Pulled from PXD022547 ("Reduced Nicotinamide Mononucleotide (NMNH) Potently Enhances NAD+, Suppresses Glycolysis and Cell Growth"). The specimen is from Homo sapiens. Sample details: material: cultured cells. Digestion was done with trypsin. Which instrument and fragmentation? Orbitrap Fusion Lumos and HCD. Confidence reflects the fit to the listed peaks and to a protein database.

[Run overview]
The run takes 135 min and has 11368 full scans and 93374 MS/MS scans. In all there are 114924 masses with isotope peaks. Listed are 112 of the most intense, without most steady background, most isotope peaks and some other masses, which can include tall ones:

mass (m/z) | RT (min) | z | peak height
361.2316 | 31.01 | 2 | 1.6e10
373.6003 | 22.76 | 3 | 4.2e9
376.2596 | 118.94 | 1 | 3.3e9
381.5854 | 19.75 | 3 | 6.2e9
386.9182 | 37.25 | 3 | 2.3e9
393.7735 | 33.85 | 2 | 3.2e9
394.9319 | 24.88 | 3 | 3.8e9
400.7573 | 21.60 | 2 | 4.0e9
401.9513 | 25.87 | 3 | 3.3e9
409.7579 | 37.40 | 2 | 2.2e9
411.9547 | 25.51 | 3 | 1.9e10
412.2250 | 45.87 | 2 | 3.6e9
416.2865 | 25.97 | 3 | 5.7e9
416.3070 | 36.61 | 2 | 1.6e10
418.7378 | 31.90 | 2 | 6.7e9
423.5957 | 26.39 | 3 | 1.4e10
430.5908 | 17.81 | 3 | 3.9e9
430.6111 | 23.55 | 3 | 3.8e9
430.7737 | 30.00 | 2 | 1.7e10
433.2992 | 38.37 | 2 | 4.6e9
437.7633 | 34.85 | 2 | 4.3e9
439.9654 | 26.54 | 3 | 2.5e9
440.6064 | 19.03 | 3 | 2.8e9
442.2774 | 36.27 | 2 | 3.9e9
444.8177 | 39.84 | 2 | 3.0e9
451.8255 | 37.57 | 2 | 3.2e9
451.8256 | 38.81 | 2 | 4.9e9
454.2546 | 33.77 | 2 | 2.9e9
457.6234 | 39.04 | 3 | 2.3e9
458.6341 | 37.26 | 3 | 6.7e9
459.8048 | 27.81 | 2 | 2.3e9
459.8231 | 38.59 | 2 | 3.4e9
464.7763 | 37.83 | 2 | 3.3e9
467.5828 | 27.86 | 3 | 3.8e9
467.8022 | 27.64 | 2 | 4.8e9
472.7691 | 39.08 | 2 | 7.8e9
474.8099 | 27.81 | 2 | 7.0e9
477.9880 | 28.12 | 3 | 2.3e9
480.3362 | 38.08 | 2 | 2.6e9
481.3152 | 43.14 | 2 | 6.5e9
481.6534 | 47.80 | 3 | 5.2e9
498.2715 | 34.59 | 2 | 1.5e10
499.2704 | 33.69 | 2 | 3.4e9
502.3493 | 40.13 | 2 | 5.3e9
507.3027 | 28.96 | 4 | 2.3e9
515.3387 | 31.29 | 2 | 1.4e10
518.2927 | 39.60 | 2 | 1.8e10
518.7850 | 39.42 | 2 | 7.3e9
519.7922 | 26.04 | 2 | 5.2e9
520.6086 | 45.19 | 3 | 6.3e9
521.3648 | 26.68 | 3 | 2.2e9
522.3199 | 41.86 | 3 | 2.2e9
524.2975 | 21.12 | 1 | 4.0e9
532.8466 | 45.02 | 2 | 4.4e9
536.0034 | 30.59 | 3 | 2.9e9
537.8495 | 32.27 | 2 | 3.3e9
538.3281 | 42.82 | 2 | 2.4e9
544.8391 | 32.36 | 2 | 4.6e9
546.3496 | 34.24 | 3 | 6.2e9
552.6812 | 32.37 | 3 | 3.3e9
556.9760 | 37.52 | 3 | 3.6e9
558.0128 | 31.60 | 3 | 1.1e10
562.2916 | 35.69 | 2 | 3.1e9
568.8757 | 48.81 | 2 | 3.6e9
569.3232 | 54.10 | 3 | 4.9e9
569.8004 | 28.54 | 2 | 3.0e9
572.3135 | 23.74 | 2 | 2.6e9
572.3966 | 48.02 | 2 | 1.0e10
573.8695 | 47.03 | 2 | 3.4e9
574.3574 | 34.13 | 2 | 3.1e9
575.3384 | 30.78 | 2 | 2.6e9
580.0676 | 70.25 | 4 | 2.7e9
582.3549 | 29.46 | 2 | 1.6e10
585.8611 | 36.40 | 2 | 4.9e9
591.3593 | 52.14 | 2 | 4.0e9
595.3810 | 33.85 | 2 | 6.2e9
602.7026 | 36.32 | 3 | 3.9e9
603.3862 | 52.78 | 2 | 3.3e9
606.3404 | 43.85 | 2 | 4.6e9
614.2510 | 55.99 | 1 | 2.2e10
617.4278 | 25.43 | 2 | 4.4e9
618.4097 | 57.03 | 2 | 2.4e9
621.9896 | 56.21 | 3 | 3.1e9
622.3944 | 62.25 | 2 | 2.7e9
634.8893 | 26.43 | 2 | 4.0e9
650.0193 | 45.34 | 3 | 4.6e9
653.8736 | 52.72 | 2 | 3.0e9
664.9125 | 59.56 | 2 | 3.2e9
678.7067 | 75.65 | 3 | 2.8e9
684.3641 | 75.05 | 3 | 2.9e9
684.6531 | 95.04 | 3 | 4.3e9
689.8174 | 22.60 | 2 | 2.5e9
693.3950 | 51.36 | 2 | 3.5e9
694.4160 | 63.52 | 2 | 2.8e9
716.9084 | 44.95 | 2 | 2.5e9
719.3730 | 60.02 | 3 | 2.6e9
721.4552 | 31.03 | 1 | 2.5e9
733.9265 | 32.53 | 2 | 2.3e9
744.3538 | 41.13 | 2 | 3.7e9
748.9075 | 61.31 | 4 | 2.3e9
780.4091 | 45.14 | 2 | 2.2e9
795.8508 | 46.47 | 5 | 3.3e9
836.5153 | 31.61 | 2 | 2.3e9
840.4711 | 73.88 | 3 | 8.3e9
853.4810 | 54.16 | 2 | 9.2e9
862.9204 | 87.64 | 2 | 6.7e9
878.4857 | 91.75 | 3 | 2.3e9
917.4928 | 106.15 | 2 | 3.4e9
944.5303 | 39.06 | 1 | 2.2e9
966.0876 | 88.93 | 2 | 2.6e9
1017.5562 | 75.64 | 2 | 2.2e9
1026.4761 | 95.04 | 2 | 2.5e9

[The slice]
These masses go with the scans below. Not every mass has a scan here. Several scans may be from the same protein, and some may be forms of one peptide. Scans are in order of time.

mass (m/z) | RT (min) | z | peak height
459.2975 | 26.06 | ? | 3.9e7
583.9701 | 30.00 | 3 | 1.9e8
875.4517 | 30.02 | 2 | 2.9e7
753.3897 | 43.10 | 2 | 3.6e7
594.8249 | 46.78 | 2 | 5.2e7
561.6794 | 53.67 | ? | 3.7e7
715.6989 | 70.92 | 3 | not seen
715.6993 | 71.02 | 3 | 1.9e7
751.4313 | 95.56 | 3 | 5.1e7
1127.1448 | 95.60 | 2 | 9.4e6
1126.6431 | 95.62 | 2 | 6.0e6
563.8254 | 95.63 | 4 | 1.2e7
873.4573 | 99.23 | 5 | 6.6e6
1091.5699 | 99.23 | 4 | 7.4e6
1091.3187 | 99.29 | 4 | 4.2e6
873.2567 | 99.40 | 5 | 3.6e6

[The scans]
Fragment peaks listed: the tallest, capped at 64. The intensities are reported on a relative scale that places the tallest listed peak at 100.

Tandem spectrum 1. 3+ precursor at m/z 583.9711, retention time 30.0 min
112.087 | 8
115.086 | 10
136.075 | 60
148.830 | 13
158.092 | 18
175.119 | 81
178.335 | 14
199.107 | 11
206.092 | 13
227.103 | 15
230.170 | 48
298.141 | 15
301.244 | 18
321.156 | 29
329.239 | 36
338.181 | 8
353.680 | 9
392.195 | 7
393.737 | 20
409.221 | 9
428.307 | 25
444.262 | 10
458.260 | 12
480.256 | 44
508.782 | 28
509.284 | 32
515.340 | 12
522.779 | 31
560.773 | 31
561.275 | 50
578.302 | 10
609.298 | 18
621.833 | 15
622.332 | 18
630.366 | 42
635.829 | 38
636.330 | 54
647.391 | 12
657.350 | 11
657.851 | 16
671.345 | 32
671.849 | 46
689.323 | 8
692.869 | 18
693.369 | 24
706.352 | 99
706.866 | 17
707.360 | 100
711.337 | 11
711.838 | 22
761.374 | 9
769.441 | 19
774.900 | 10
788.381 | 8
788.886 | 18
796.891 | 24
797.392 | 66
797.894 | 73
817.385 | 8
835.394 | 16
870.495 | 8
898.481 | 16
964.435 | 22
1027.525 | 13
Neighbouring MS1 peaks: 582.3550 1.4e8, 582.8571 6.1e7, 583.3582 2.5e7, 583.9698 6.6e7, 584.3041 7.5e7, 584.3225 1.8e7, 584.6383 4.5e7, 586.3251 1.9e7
Top hit: [TMT6plex]-VVSDREEPEAAYR, 0.99
Source protein: Chondroitin sulfate proteoglycan 4 (CSPG4, Q6UVK1)
Peaks accounted for:
* 175.119 = y1+
* 338.181 = y2+
* 409.221 = y3+
* 480.256 = y4+
* 609.298 = y5+
* 706.352 = y6+
* 353.680 = y6++
* 835.394 = y7+
* 964.435 = y8+
* 560.773 = y9++
* 711.337 = y12++
* 329.239 = b1+
* 428.307 = b2+
* 515.340 = b3+
* 630.366 = b4+
* 393.737 = b5++
* 458.260 = b6++
* 522.779 = b7++
* 635.829 = b9++
* 671.345 = b10++
* 706.866 = b11++
* 158.092 = y1-NH3+
* 321.156 = y2-NH3+
* 392.195 = y3-NH3+
* 689.323 = y6-NH3+
* 817.385 = y7-H2O+
* 769.441 = b5-NH3+
* 898.481 = b6-NH3+
* 1027.525 = b7-NH3+
* 301.244 = a1+
* 199.107 = int. EP-CO
* 227.103 = int. EP
* 298.141 = int. PEA
* 112.087 = imm R-NH3
* 136.075 = imm Y
* 230.170 = whole tag
* 636.330 = b9++ isotope
* 671.849 = b10++ isotope

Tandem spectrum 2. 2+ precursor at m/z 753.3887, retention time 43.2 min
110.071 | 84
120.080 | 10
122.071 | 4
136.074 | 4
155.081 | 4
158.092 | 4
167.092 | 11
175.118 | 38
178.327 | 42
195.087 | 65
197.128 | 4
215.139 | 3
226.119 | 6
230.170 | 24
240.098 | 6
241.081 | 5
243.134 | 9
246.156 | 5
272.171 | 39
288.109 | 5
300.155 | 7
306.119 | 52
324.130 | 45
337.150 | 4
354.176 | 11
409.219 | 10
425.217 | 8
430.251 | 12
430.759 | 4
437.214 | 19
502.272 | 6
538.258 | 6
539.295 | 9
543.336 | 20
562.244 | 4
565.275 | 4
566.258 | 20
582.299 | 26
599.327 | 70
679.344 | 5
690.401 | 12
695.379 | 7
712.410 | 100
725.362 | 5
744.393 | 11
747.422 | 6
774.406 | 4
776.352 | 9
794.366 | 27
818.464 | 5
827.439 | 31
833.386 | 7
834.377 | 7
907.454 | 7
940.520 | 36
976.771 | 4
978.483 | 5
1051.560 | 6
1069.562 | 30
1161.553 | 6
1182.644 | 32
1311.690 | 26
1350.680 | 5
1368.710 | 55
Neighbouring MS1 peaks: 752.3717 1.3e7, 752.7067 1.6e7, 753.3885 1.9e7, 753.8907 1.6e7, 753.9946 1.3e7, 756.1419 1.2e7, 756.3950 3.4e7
Top hit: HGELELDIPGAQAR, 0.99
Source protein: Chondroitin sulfate proteoglycan 4 (CSPG4, Q6UVK1)
Peaks accounted for:
* 175.118 = y1+
* 246.156 = y2+
* 502.272 = y5+
* 599.327 = y6+
* 712.410 = y7+
* 827.439 = y8+
* 940.520 = y9+
* 1069.562 = y10+
* 1182.644 = y11+
* 1311.690 = y12+
* 1368.710 = y13+
* 195.087 = b2+
* 324.130 = b3+
* 437.214 = b4+
* 566.258 = b5+
* 679.344 = b6+
* 794.366 = b7+
* 907.454 = b8+
* 158.092 = y1-NH3+
* 582.299 = y6-NH3+
* 695.379 = y7-NH3+
* 1051.560 = y10-H2O+
* 306.119 = b3-H2O+
* 776.352 = b7-H2O+
* 167.092 = a2+
* 409.219 = a4+
* 538.258 = a5+
* 155.081 = int. PG
* 215.139 = int. EL-CO
* 226.119 = int. PGA
* 243.134 = int. EL
* 300.155 = int. GEL
* 354.176 = int. PGAQ
* 425.217 = int. PGAQA
* 110.071 = imm H

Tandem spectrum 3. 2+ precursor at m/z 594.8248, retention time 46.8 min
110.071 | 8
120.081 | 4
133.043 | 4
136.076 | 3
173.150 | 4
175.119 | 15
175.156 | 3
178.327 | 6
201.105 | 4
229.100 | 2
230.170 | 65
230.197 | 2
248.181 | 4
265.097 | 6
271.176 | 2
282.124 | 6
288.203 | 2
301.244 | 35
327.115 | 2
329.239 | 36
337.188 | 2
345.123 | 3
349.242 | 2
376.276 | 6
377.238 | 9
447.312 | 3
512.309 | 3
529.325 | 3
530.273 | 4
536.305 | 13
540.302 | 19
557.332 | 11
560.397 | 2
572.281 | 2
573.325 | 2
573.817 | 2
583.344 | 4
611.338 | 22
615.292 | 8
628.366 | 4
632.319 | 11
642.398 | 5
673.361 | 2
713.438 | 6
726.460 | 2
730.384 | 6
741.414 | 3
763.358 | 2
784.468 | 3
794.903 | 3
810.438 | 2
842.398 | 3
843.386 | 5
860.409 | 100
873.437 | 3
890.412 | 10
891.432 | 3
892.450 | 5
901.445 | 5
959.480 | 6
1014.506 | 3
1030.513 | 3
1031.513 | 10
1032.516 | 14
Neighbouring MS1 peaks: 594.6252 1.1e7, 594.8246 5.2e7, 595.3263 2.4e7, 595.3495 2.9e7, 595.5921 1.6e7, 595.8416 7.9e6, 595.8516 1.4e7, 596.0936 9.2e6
Top hit: [TMT6plex]-VPMPSC[Carbamidomethyl]LR, 0.99
Source protein: Chondroitin sulfate proteoglycan 4 (CSPG4, Q6UVK1)
Peaks accounted for:
* 175.119 = y1+
* 288.203 = y2+
* 632.319 = y5+
* 763.358 = y6+
* 860.409 = y7+
* 329.239 = b1+
* 557.332 = b3+
* 741.414 = b5+
* 901.445 = b6+
* 271.176 = y2-NH3+
* 615.292 = y5-NH3+
* 842.398 = y7-H2O+
* 843.386 = y7-NH3+
* 301.244 = a1+
* 201.105 = int. PM-CO
* 229.100 = int. PM
* 345.123 = int. PSC[Carbamidomethyl]
* 133.043 = imm C(cam)
* 230.170 = whole tag

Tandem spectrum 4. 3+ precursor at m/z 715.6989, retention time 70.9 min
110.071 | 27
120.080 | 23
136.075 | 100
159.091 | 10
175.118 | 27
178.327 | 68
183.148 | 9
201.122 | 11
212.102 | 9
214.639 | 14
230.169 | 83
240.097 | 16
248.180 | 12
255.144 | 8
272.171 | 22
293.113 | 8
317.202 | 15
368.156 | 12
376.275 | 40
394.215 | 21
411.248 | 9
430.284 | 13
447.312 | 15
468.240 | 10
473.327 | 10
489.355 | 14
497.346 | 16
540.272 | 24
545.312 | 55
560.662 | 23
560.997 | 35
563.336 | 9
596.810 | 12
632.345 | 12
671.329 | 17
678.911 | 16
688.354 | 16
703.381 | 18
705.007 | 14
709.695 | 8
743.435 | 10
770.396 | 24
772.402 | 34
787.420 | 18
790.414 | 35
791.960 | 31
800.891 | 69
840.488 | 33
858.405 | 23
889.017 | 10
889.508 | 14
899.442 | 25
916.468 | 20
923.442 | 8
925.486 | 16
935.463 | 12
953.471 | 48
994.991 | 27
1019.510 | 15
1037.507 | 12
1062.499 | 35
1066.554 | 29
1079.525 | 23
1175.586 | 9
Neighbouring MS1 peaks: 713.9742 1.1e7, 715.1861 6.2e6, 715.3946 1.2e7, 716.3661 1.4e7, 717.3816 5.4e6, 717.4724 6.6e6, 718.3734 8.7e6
Top hit: [TMT6plex]-SLN[Deamidated]SASYLYEVMERPR, 0.99
Source protein: Chondroitin sulfate proteoglycan 4 (CSPG4, Q6UVK1)
Peaks accounted for:
* 175.118 = y1+
* 272.171 = y2+
* 214.639 = y3++
* 688.354 = y5+
* 787.420 = y6+
* 394.215 = y6++
* 916.468 = y7+
* 1079.525 = y8+
* 540.272 = y8++
* 596.810 = y9++
* 800.891 = y13++
* 858.405 = y14++
* 317.202 = b1+
* 430.284 = b2+
* 545.312 = b3+
* 632.345 = b4+
* 703.381 = b5+
* 790.414 = b6+
* 953.471 = b7+
* 1066.554 = b8+
* 255.144 = y2-NH3+
* 411.248 = y3-NH3+
* 671.329 = y5-NH3+
* 770.396 = y6-NH3+
* 899.442 = y7-NH3+
* 1062.499 = y8-NH3+
* 1175.586 = y9-NH3+
* 772.402 = b6-H2O+
* 935.463 = b7-H2O+
* 925.486 = a7+
* 709.695 = precursor-H2O+++
* 293.113 = int. YE
* 136.075 = imm Y
* 230.169 = whole tag

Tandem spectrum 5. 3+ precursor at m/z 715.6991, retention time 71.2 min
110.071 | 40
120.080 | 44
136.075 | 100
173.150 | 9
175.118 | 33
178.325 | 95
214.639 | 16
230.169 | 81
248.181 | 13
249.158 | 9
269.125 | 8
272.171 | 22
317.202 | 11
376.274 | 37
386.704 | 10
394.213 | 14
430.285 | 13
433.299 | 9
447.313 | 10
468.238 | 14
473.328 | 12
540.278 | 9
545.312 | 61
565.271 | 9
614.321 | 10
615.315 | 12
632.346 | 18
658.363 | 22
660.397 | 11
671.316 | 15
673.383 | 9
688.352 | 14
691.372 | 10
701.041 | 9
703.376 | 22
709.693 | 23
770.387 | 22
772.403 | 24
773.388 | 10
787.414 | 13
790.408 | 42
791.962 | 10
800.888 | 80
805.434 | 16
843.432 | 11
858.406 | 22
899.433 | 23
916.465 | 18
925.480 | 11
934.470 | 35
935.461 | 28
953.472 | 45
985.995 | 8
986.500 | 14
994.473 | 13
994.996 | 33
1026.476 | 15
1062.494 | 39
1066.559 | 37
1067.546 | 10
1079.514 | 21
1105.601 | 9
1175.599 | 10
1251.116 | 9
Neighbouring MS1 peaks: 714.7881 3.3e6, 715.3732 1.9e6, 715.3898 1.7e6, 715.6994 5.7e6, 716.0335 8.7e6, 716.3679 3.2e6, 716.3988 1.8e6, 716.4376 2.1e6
The same precursor as scan 4 and at about the same time. Recurring here: that scan's y3++, y5+, y6+, y6++, y7+, y8+, y13++ and y14++.
Top hit: [TMT6plex]-SLN[Deamidated]SASYLYEVMERPR, 0.99
Source protein: Chondroitin sulfate proteoglycan 4 (CSPG4, Q6UVK1)
Peaks accounted for:
* 175.118 = y1+
* 272.171 = y2+
* 214.639 = y3++
* 688.352 = y5+
* 787.414 = y6+
* 394.213 = y6++
* 916.465 = y7+
* 1079.514 = y8+
* 800.888 = y13++
* 858.406 = y14++
* 317.202 = b1+
* 430.285 = b2+
* 545.312 = b3+
* 632.346 = b4+
* 703.376 = b5+
* 790.408 = b6+
* 953.472 = b7+
* 1066.559 = b8+
* 985.995 = b15++
* 671.316 = y5-NH3+
* 770.387 = y6-NH3+
* 899.433 = y7-NH3+
* 1062.494 = y8-NH3+
* 1175.599 = y9-NH3+
* 615.315 = b4-NH3+
* 772.403 = b6-H2O+
* 773.388 = b6-NH3+
* 935.461 = b7-H2O+
* 925.480 = a7+
* 709.693 = precursor-H2O+++
* 136.075 = imm Y
* 230.169 = whole tag
* 986.500 = b15++ isotope

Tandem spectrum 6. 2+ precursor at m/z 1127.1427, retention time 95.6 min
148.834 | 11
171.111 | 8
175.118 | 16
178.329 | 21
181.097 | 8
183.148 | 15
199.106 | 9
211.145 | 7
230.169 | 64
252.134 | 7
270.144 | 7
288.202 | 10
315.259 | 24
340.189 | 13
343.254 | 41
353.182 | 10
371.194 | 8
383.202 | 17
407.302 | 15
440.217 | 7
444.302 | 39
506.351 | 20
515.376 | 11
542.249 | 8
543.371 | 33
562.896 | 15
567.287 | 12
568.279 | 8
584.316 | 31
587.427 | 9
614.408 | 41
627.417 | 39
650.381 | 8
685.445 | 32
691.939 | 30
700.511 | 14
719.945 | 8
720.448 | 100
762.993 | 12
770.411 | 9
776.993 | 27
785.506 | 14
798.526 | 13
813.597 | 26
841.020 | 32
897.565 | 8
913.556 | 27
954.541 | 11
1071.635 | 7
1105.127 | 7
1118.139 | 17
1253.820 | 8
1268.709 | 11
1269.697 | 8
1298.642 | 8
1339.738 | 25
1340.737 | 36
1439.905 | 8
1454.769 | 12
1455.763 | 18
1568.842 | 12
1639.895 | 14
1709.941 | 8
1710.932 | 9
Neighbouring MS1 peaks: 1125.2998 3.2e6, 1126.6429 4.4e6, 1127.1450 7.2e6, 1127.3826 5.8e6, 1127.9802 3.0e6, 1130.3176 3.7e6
Top hit: [TMT6plex]-ITVAALDASNLLASVPSPQR with an M+1 precursor, 0.99
Source protein: Chondroitin sulfate proteoglycan 4 (CSPG4, Q6UVK1)
Peaks accounted for:
* 175.118 = y1+
* 584.316 = y5+
* 770.411 = y7+
* 954.541 = y9+
* 1268.709 = y12+
* 1339.738 = y13+
* 1454.769 = y14+
* 1709.941 = y17+
* 343.254 = b1+
* 444.302 = b2+
* 543.371 = b3+
* 614.408 = b4+
* 685.445 = b5+
* 798.526 = b6+
* 913.556 = b7+
* 1071.635 = b9+
* 383.202 = y3-NH3+
* 567.287 = y5-NH3+
* 315.259 = a1+
* 515.376 = a3+
* 1118.139 = precursor-NH3++
* 371.194 = int. AALD
* 230.169 = whole tag
* 1340.737 = y13+ isotope
* 1455.763 = y14+ isotope
* 1710.932 = y17+ isotope

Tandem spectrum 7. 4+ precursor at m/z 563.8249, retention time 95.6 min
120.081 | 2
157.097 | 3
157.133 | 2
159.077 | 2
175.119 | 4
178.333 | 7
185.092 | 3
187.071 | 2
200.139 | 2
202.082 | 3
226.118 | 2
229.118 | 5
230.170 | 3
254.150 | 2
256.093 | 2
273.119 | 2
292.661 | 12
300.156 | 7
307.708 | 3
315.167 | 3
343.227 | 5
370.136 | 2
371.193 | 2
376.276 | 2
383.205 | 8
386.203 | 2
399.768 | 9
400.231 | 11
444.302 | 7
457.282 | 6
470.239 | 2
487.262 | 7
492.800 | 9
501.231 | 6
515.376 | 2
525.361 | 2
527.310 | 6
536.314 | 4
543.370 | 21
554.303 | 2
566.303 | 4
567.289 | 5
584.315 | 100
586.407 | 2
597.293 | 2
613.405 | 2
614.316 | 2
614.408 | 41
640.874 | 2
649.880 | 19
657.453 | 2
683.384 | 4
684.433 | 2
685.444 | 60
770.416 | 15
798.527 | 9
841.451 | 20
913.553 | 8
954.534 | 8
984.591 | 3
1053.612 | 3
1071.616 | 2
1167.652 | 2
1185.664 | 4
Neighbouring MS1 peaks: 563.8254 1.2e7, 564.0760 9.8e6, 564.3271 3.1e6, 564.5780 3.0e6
Top hit: [TMT6plex]-ITVAALDASNLLASVPSPQR, 0.99
Source protein: Chondroitin sulfate proteoglycan 4 (CSPG4, Q6UVK1)
Peaks accounted for:
* 175.119 = y1+
* 400.231 = y3+
* 487.262 = y4+
* 584.315 = y5+
* 292.661 = y5++
* 683.384 = y6+
* 770.416 = y7+
* 841.451 = y8+
* 954.534 = y9+
* 444.302 = b2+
* 543.370 = b3+
* 614.408 = b4+
* 685.444 = b5+
* 798.527 = b6+
* 913.553 = b7+
* 984.591 = b8+
* 1071.616 = b9+
* 1185.664 = b10+
* 383.205 = y3-NH3+
* 470.239 = y4-NH3+
* 566.303 = y5-H2O+
* 567.289 = y5-NH3+
* 525.361 = b3-H2O+
* 1053.612 = b9-H2O+
* 1167.652 = b10-H2O+
* 515.376 = a3+
* 657.453 = a5+
* 157.097 = int. PS-CO
* 159.077 = int. AS
* 185.092 = int. PS
* 187.071 = int. DA
* 202.082 = int. SN
* 226.118 = int. PQ
* 229.118 = int. LD
* 273.119 = int. ASN
* 300.156 = int. ALD
* 315.167 = int. SNL
* 371.193 = int. AALD
* 386.203 = int. ASNL
* 230.170 = whole tag

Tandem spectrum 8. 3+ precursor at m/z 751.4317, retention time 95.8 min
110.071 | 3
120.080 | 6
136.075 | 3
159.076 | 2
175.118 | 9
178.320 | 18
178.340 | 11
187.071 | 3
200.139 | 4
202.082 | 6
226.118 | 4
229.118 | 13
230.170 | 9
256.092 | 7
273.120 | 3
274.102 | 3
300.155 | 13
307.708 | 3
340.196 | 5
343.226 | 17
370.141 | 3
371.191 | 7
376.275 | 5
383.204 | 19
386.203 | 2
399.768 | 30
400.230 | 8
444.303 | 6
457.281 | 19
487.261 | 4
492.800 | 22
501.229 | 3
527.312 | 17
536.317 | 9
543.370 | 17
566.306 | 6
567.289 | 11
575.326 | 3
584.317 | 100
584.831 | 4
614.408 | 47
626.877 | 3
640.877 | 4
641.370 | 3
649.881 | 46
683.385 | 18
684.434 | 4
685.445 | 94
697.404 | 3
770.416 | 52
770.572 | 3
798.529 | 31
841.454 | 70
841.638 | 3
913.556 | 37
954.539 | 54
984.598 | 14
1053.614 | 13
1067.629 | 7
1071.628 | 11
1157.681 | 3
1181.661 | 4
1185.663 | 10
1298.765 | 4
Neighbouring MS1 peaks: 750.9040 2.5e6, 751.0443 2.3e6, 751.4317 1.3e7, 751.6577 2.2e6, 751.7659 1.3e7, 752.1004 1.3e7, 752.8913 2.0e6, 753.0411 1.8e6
The same neutral mass as scan 7, at another charge and at about the same time. The peaks in common include scan 7's y1+, y3+, y4+, y5+, y6+, y7+, y8+ and y9+.
Top hit: [TMT6plex]-ITVAALDASNLLASVPSPQR, 0.99
Source protein: Chondroitin sulfate proteoglycan 4 (CSPG4, Q6UVK1)
Peaks accounted for:
* 175.118 = y1+
* 400.230 = y3+
* 487.261 = y4+
* 584.317 = y5+
* 683.385 = y6+
* 770.416 = y7+
* 841.454 = y8+
* 954.539 = y9+
* 1067.629 = y10+
* 1181.661 = y11+
* 444.303 = b2+
* 543.370 = b3+
* 614.408 = b4+
* 685.445 = b5+
* 798.529 = b6+
* 913.556 = b7+
* 984.598 = b8+
* 1071.628 = b9+
* 1185.663 = b10+
* 1298.765 = b11+
* 383.204 = y3-NH3+
* 566.306 = y5-H2O+
* 567.289 = y5-NH3+
* 1053.614 = b9-H2O+
* 1157.681 = a10+
* 159.076 = int. AS
* 187.071 = int. DA
* 202.082 = int. SN
* 226.118 = int. PQ
* 229.118 = int. LD
* 256.092 = int. DAS-H2O
* 273.120 = int. ASN
* 274.102 = int. DAS
* 300.155 = int. ALD
* 371.191 = int. AALD
* 386.203 = int. ASNL
* 230.170 = whole tag

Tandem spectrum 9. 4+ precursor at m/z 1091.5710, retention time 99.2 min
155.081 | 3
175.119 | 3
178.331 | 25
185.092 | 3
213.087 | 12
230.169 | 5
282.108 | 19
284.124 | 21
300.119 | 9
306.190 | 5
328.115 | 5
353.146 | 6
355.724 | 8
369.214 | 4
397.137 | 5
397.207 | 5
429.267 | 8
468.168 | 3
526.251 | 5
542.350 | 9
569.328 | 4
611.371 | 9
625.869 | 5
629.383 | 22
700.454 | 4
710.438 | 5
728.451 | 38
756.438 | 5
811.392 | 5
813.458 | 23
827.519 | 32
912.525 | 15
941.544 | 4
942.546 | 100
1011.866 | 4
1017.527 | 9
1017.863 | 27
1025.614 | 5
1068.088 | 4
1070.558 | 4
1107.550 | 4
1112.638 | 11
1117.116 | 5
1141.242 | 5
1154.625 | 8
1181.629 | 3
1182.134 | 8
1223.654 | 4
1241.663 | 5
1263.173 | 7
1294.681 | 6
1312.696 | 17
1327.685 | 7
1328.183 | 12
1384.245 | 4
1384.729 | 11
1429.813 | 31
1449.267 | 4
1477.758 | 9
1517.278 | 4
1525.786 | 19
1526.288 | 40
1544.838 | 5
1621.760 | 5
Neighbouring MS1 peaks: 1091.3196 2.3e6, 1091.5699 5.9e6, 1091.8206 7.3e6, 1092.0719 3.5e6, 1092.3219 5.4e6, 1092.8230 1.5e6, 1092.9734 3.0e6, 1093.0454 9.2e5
Top hit: [TMT6plex]-AQLSVVDPDSAPGEIEYEVQRAPHN[Deamidated]GFLSLVGGGLGPVTR with an M+1 precursor, 0.90
Source protein: Chondroitin sulfate proteoglycan 4 (CSPG4, Q6UVK1)
Peaks accounted for:
* 175.119 = y1+
* 756.438 = y8+
* 813.458 = y9+
* 912.525 = y10+
* 1025.614 = y11+
* 1112.638 = y12+
* 1429.813 = y15+
* 1544.838 = y16+
* 1117.116 = y22++
* 1181.629 = y23++
* 1263.173 = y24++
* 1327.685 = y25++
* 1384.245 = y26++
* 1525.786 = y29++
* 1017.527 = y29+++
* 429.267 = b2+
* 542.350 = b3+
* 629.383 = b4+
* 728.451 = b5+
* 827.519 = b6+
* 942.546 = b7+
* 1154.625 = b9+
* 1241.663 = b10+
* 1312.696 = b11+
* 1517.278 = y29-NH3++
* 611.371 = b4-H2O+
* 710.438 = b5-H2O+
* 1223.654 = b10-H2O+
* 1294.681 = b11-H2O+
* 700.454 = a5+
* 155.081 = int. PG
* 185.092 = int. DP-CO
* 213.087 = int. DP
* 282.108 = int. PDS-H2O
* 284.124 = int. PGE
* 300.119 = int. PDS
* 328.115 = int. DPD
* 397.207 = int. PGEI
* 526.251 = int. PGEIE
* 230.169 = whole tag
* 1017.863 = y29+++ isotope
* 1182.134 = y23++ isotope
* 1328.183 = y25++ isotope
* 1526.288 = y29++ isotope

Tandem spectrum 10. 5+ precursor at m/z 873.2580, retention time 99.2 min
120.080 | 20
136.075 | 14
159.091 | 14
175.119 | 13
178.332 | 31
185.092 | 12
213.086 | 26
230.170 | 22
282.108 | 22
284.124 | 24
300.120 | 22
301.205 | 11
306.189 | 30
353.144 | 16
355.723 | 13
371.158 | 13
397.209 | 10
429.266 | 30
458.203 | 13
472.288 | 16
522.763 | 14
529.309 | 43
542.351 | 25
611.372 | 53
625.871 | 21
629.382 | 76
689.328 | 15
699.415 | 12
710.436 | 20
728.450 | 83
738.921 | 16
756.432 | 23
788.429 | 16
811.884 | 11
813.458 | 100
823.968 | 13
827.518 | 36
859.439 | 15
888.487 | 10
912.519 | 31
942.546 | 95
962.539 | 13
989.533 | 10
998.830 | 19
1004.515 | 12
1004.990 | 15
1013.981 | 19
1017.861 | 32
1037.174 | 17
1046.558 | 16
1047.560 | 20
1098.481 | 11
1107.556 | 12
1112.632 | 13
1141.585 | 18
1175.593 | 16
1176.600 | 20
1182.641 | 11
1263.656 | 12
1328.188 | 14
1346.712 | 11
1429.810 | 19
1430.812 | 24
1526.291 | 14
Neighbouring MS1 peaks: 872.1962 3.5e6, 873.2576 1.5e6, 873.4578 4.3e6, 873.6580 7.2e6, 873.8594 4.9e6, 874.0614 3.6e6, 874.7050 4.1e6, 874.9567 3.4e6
Top hit: [TMT6plex]-AQLSVVDPDSAPGEIEYEVQRAPHN[Deamidated]GFLSLVGGGLGPVTR, 0.65; else anything else, 0.35
Source protein: Chondroitin sulfate proteoglycan 4 (CSPG4, Q6UVK1), if the peptide is right
Peaks accounted for:
* 175.119 = y1+
* 472.288 = y4+
* 529.309 = y5+
* 699.415 = y7+
* 756.432 = y8+
* 813.458 = y9+
* 912.519 = y10+
* 1112.632 = y12+
* 1429.810 = y15+
* 301.205 = b1+
* 429.266 = b2+
* 542.351 = b3+
* 629.382 = b4+
* 728.450 = b5+
* 827.518 = b6+
* 942.546 = b7+
* 611.372 = b4-H2O+
* 710.436 = b5-H2O+
* 185.092 = int. DP-CO
* 213.086 = int. DP
* 282.108 = int. PDS-H2O
* 284.124 = int. PGE
* 300.120 = int. PDS
* 371.158 = int. PDSA
* 397.209 = int. PGEI
* 120.080 = imm F
* 136.075 = imm Y
* 230.170 = whole tag
* 1430.812 = y15+ isotope

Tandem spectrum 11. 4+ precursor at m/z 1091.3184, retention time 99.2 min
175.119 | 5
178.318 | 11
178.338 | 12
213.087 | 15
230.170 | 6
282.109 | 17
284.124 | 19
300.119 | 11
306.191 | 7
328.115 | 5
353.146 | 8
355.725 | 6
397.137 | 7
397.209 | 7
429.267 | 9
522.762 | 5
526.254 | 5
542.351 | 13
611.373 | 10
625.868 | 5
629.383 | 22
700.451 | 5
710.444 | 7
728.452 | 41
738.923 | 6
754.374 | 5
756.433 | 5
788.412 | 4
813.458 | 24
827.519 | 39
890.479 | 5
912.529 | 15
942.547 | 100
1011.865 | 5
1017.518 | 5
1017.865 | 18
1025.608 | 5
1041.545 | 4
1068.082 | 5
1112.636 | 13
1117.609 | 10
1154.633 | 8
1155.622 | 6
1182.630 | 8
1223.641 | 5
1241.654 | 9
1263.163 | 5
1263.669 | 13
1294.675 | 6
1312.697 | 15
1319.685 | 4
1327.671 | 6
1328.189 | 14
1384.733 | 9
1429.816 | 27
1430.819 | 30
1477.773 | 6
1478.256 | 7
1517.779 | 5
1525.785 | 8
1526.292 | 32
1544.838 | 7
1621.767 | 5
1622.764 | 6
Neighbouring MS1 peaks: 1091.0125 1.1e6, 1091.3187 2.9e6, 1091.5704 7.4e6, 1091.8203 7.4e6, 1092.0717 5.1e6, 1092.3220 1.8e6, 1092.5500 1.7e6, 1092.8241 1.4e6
Top hit: [TMT6plex]-AQLSVVDPDSAPGEIEYEVQRAPHN[Deamidated]GFLSLVGGGLGPVTR, 0.85; else anything else, 0.15
Source protein: Chondroitin sulfate proteoglycan 4 (CSPG4, Q6UVK1)
Peaks accounted for:
* 175.119 = y1+
* 756.433 = y8+
* 813.458 = y9+
* 912.529 = y10+
* 1025.608 = y11+
* 1112.636 = y12+
* 1429.816 = y15+
* 1544.838 = y16+
* 1263.163 = y24++
* 1327.671 = y25++
* 1525.785 = y29++
* 1017.518 = y29+++
* 429.267 = b2+
* 542.351 = b3+
* 629.383 = b4+
* 728.452 = b5+
* 827.519 = b6+
* 942.547 = b7+
* 1154.633 = b9+
* 1241.654 = b10+
* 1312.697 = b11+
* 611.373 = b4-H2O+
* 710.444 = b5-H2O+
* 1223.641 = b10-H2O+
* 1294.675 = b11-H2O+
* 700.451 = a5+
* 213.087 = int. DP
* 282.109 = int. PDS-H2O
* 284.124 = int. PGE
* 300.119 = int. PDS
* 328.115 = int. DPD
* 397.209 = int. PGEI
* 526.254 = int. PGEIE
* 230.170 = whole tag
* 1263.669 = y24++ isotope
* 1430.819 = y15+ isotope

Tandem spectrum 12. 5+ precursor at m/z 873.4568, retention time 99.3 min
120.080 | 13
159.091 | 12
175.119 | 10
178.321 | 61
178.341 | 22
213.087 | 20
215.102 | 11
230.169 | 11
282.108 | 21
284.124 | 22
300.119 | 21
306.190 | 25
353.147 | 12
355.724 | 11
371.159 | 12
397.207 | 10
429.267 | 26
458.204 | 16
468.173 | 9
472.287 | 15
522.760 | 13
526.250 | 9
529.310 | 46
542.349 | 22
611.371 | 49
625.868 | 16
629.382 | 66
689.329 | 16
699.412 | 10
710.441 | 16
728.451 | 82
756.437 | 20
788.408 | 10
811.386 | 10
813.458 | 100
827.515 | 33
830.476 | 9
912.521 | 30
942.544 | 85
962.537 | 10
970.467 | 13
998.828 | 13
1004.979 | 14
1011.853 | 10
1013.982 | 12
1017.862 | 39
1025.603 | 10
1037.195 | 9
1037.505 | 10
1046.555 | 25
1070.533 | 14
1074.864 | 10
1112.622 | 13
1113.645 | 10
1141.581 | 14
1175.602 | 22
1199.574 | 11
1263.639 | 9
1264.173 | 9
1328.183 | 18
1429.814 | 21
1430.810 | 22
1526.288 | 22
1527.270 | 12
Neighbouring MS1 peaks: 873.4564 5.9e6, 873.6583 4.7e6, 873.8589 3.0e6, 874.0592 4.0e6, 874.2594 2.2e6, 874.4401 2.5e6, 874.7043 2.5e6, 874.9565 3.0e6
Top hit: [TMT6plex]-AQLSVVDPDSAPGEIEYEVQRAPHN[Deamidated]GFLSLVGGGLGPVTR with an M+1 precursor, 0.85; else anything else, 0.15
Source protein: Chondroitin sulfate proteoglycan 4 (CSPG4, Q6UVK1)
Peaks accounted for:
* 175.119 = y1+
* 472.287 = y4+
* 529.310 = y5+
* 699.412 = y7+
* 756.437 = y8+
* 813.458 = y9+
* 912.521 = y10+
* 1025.603 = y11+
* 1429.814 = y15+
* 429.267 = b2+
* 542.349 = b3+
* 629.382 = b4+
* 728.451 = b5+
* 827.515 = b6+
* 942.544 = b7+
* 611.371 = b4-H2O+
* 710.441 = b5-H2O+
* 213.087 = int. DP
* 215.102 = int. VD
* 282.108 = int. PDS-H2O
* 284.124 = int. PGE
* 300.119 = int. PDS
* 371.159 = int. PDSA
* 397.207 = int. PGEI
* 526.250 = int. PGEIE
* 120.080 = imm F
* 230.169 = whole tag
* 1430.810 = y15+ isotope

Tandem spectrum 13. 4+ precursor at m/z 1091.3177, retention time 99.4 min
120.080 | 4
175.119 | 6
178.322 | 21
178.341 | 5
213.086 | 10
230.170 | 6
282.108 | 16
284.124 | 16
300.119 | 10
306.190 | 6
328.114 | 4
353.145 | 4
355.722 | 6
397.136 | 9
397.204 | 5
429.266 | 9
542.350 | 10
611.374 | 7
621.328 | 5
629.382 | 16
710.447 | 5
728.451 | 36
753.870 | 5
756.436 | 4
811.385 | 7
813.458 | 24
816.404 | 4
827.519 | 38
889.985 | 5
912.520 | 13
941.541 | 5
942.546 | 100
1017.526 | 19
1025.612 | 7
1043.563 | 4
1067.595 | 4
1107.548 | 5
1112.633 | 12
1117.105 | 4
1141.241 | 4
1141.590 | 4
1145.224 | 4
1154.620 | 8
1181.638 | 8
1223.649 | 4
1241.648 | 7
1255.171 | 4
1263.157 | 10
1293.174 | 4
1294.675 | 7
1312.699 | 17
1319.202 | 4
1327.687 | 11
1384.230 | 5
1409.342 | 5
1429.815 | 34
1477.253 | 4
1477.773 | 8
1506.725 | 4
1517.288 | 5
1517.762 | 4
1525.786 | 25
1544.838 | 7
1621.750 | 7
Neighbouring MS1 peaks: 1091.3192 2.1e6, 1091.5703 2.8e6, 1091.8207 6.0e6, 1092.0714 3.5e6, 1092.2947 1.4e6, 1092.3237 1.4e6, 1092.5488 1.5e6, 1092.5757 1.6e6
Same precursor as scan 11 and at about the same time. Recurring here: scan 11's y11+, y12+, y15+, y16+, y24++, y25++, y29++ and y29+++.
Top hit: [TMT6plex]-AQLSVVDPDSAPGEIEYEVQRAPHN[Deamidated]GFLSLVGGGLGPVTR, 0.98
Source protein: Chondroitin sulfate proteoglycan 4 (CSPG4, Q6UVK1)
Peaks accounted for:
* 175.119 = y1+
* 756.436 = y8+
* 813.458 = y9+
* 912.520 = y10+
* 1025.612 = y11+
* 1112.633 = y12+
* 1429.815 = y15+
* 1544.838 = y16+
* 889.985 = y18++
* 1117.105 = y22++
* 1181.638 = y23++
* 1263.157 = y24++
* 1327.687 = y25++
* 1384.230 = y26++
* 1477.253 = y28++
* 1525.786 = y29++
* 1017.526 = y29+++
* 429.266 = b2+
* 542.350 = b3+
* 629.382 = b4+
* 728.451 = b5+
* 827.519 = b6+
* 942.546 = b7+
* 1154.620 = b9+
* 1241.648 = b10+
* 1312.699 = b11+
* 1517.288 = y29-NH3++
* 611.374 = b4-H2O+
* 710.447 = b5-H2O+
* 1223.649 = b10-H2O+
* 1294.675 = b11-H2O+
* 213.086 = int. DP
* 282.108 = int. PDS-H2O
* 284.124 = int. PGE
* 300.119 = int. PDS
* 328.114 = int. DPD
* 120.080 = imm F
* 230.170 = whole tag

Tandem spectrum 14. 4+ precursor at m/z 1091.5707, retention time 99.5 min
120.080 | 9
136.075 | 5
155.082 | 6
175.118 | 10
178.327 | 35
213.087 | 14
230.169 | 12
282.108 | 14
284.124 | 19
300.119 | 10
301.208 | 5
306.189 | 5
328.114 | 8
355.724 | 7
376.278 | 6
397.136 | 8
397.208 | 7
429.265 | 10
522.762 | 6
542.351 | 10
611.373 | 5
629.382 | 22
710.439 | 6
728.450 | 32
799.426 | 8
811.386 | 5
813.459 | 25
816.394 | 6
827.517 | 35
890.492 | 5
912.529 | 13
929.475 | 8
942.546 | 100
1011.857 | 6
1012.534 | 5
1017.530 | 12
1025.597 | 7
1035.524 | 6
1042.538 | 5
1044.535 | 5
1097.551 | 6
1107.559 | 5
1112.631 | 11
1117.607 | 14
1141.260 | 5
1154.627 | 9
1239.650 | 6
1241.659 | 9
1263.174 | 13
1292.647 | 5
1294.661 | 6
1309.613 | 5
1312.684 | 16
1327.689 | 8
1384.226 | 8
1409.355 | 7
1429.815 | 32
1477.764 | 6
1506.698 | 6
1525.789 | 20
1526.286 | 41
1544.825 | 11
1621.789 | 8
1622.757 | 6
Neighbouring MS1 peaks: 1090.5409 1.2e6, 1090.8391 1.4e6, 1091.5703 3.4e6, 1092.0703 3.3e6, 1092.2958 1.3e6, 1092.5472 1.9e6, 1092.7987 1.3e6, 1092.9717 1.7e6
Top hit: [TMT6plex]-AQLSVVDPDSAPGEIEYEVQRAPHN[Deamidated]GFLSLVGGGLGPVTR with an M+1 precursor, 0.90
Source protein: Chondroitin sulfate proteoglycan 4 (CSPG4, Q6UVK1)
Peaks accounted for:
* 175.118 = y1+
* 813.459 = y9+
* 912.529 = y10+
* 1025.597 = y11+
* 1112.631 = y12+
* 1429.815 = y15+
* 1544.825 = y16+
* 1263.174 = y24++
* 1327.689 = y25++
* 1384.226 = y26++
* 1525.789 = y29++
* 1017.530 = y29+++
* 301.208 = b1+
* 429.265 = b2+
* 542.351 = b3+
* 629.382 = b4+
* 728.450 = b5+
* 827.517 = b6+
* 942.546 = b7+
* 1154.627 = b9+
* 1241.659 = b10+
* 1312.684 = b11+
* 1292.647 = b22++
* 611.373 = b4-H2O+
* 710.439 = b5-H2O+
* 155.082 = int. PG
* 213.087 = int. DP
* 282.108 = int. PDS-H2O
* 284.124 = int. PGE
* 300.119 = int. PDS
* 328.114 = int. DPD
* 397.208 = int. PGEI
* 120.080 = imm F
* 136.075 = imm Y
* 230.169 = whole tag
* 1526.286 = y29++ isotope

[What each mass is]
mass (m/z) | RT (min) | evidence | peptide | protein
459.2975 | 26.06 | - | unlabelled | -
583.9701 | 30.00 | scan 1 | [TMT6plex]-VVSDREEPEAAYR | CSPG4
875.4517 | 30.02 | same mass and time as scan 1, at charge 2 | [TMT6plex]-VVSDREEPEAAYR | CSPG4
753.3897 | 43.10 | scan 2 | HGELELDIPGAQAR | CSPG4
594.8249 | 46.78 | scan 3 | [TMT6plex]-VPMPSC[Carbamidomethyl]LR | CSPG4
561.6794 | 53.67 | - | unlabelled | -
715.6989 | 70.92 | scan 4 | [TMT6plex]-SLN[Deamidated]SASYLYEVMERPR | CSPG4
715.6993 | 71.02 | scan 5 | [TMT6plex]-SLN[Deamidated]SASYLYEVMERPR | CSPG4
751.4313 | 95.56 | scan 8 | [TMT6plex]-ITVAALDASNLLASVPSPQR | CSPG4
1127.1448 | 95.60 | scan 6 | [TMT6plex]-ITVAALDASNLLASVPSPQR with an M+1 precursor | CSPG4
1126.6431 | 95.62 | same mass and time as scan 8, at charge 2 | [TMT6plex]-ITVAALDASNLLASVPSPQR | CSPG4
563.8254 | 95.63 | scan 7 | [TMT6plex]-ITVAALDASNLLASVPSPQR | CSPG4
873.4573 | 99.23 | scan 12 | [TMT6plex]-AQLSVVDPDSAPGEIEYEVQRAPHN[Deamidated]GFLSLVGGGLGPVTR with an M+1 precursor | CSPG4
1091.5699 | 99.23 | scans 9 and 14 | [TMT6plex]-AQLSVVDPDSAPGEIEYEVQRAPHN[Deamidated]GFLSLVGGGLGPVTR with an M+1 precursor | CSPG4
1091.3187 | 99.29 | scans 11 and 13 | [TMT6plex]-AQLSVVDPDSAPGEIEYEVQRAPHN[Deamidated]GFLSLVGGGLGPVTR | CSPG4
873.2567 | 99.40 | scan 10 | [TMT6plex]-AQLSVVDPDSAPGEIEYEVQRAPHN[Deamidated]GFLSLVGGGLGPVTR (uncertain) | CSPG4, if the peptide is right

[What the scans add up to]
- Scans 1, 2, 3, 4, 5, 6, 7, 8, 9, 11, 12, 13 and 14: 6 peptides of Chondroitin sulfate proteoglycan 4 (CSPG4, Q6UVK1). These scans cover residues 478-491, 528-535, 926-941, 1723-1742, 1854-1893 and 1968-1980 of its 2322 residues. Scan 10 may belong here too.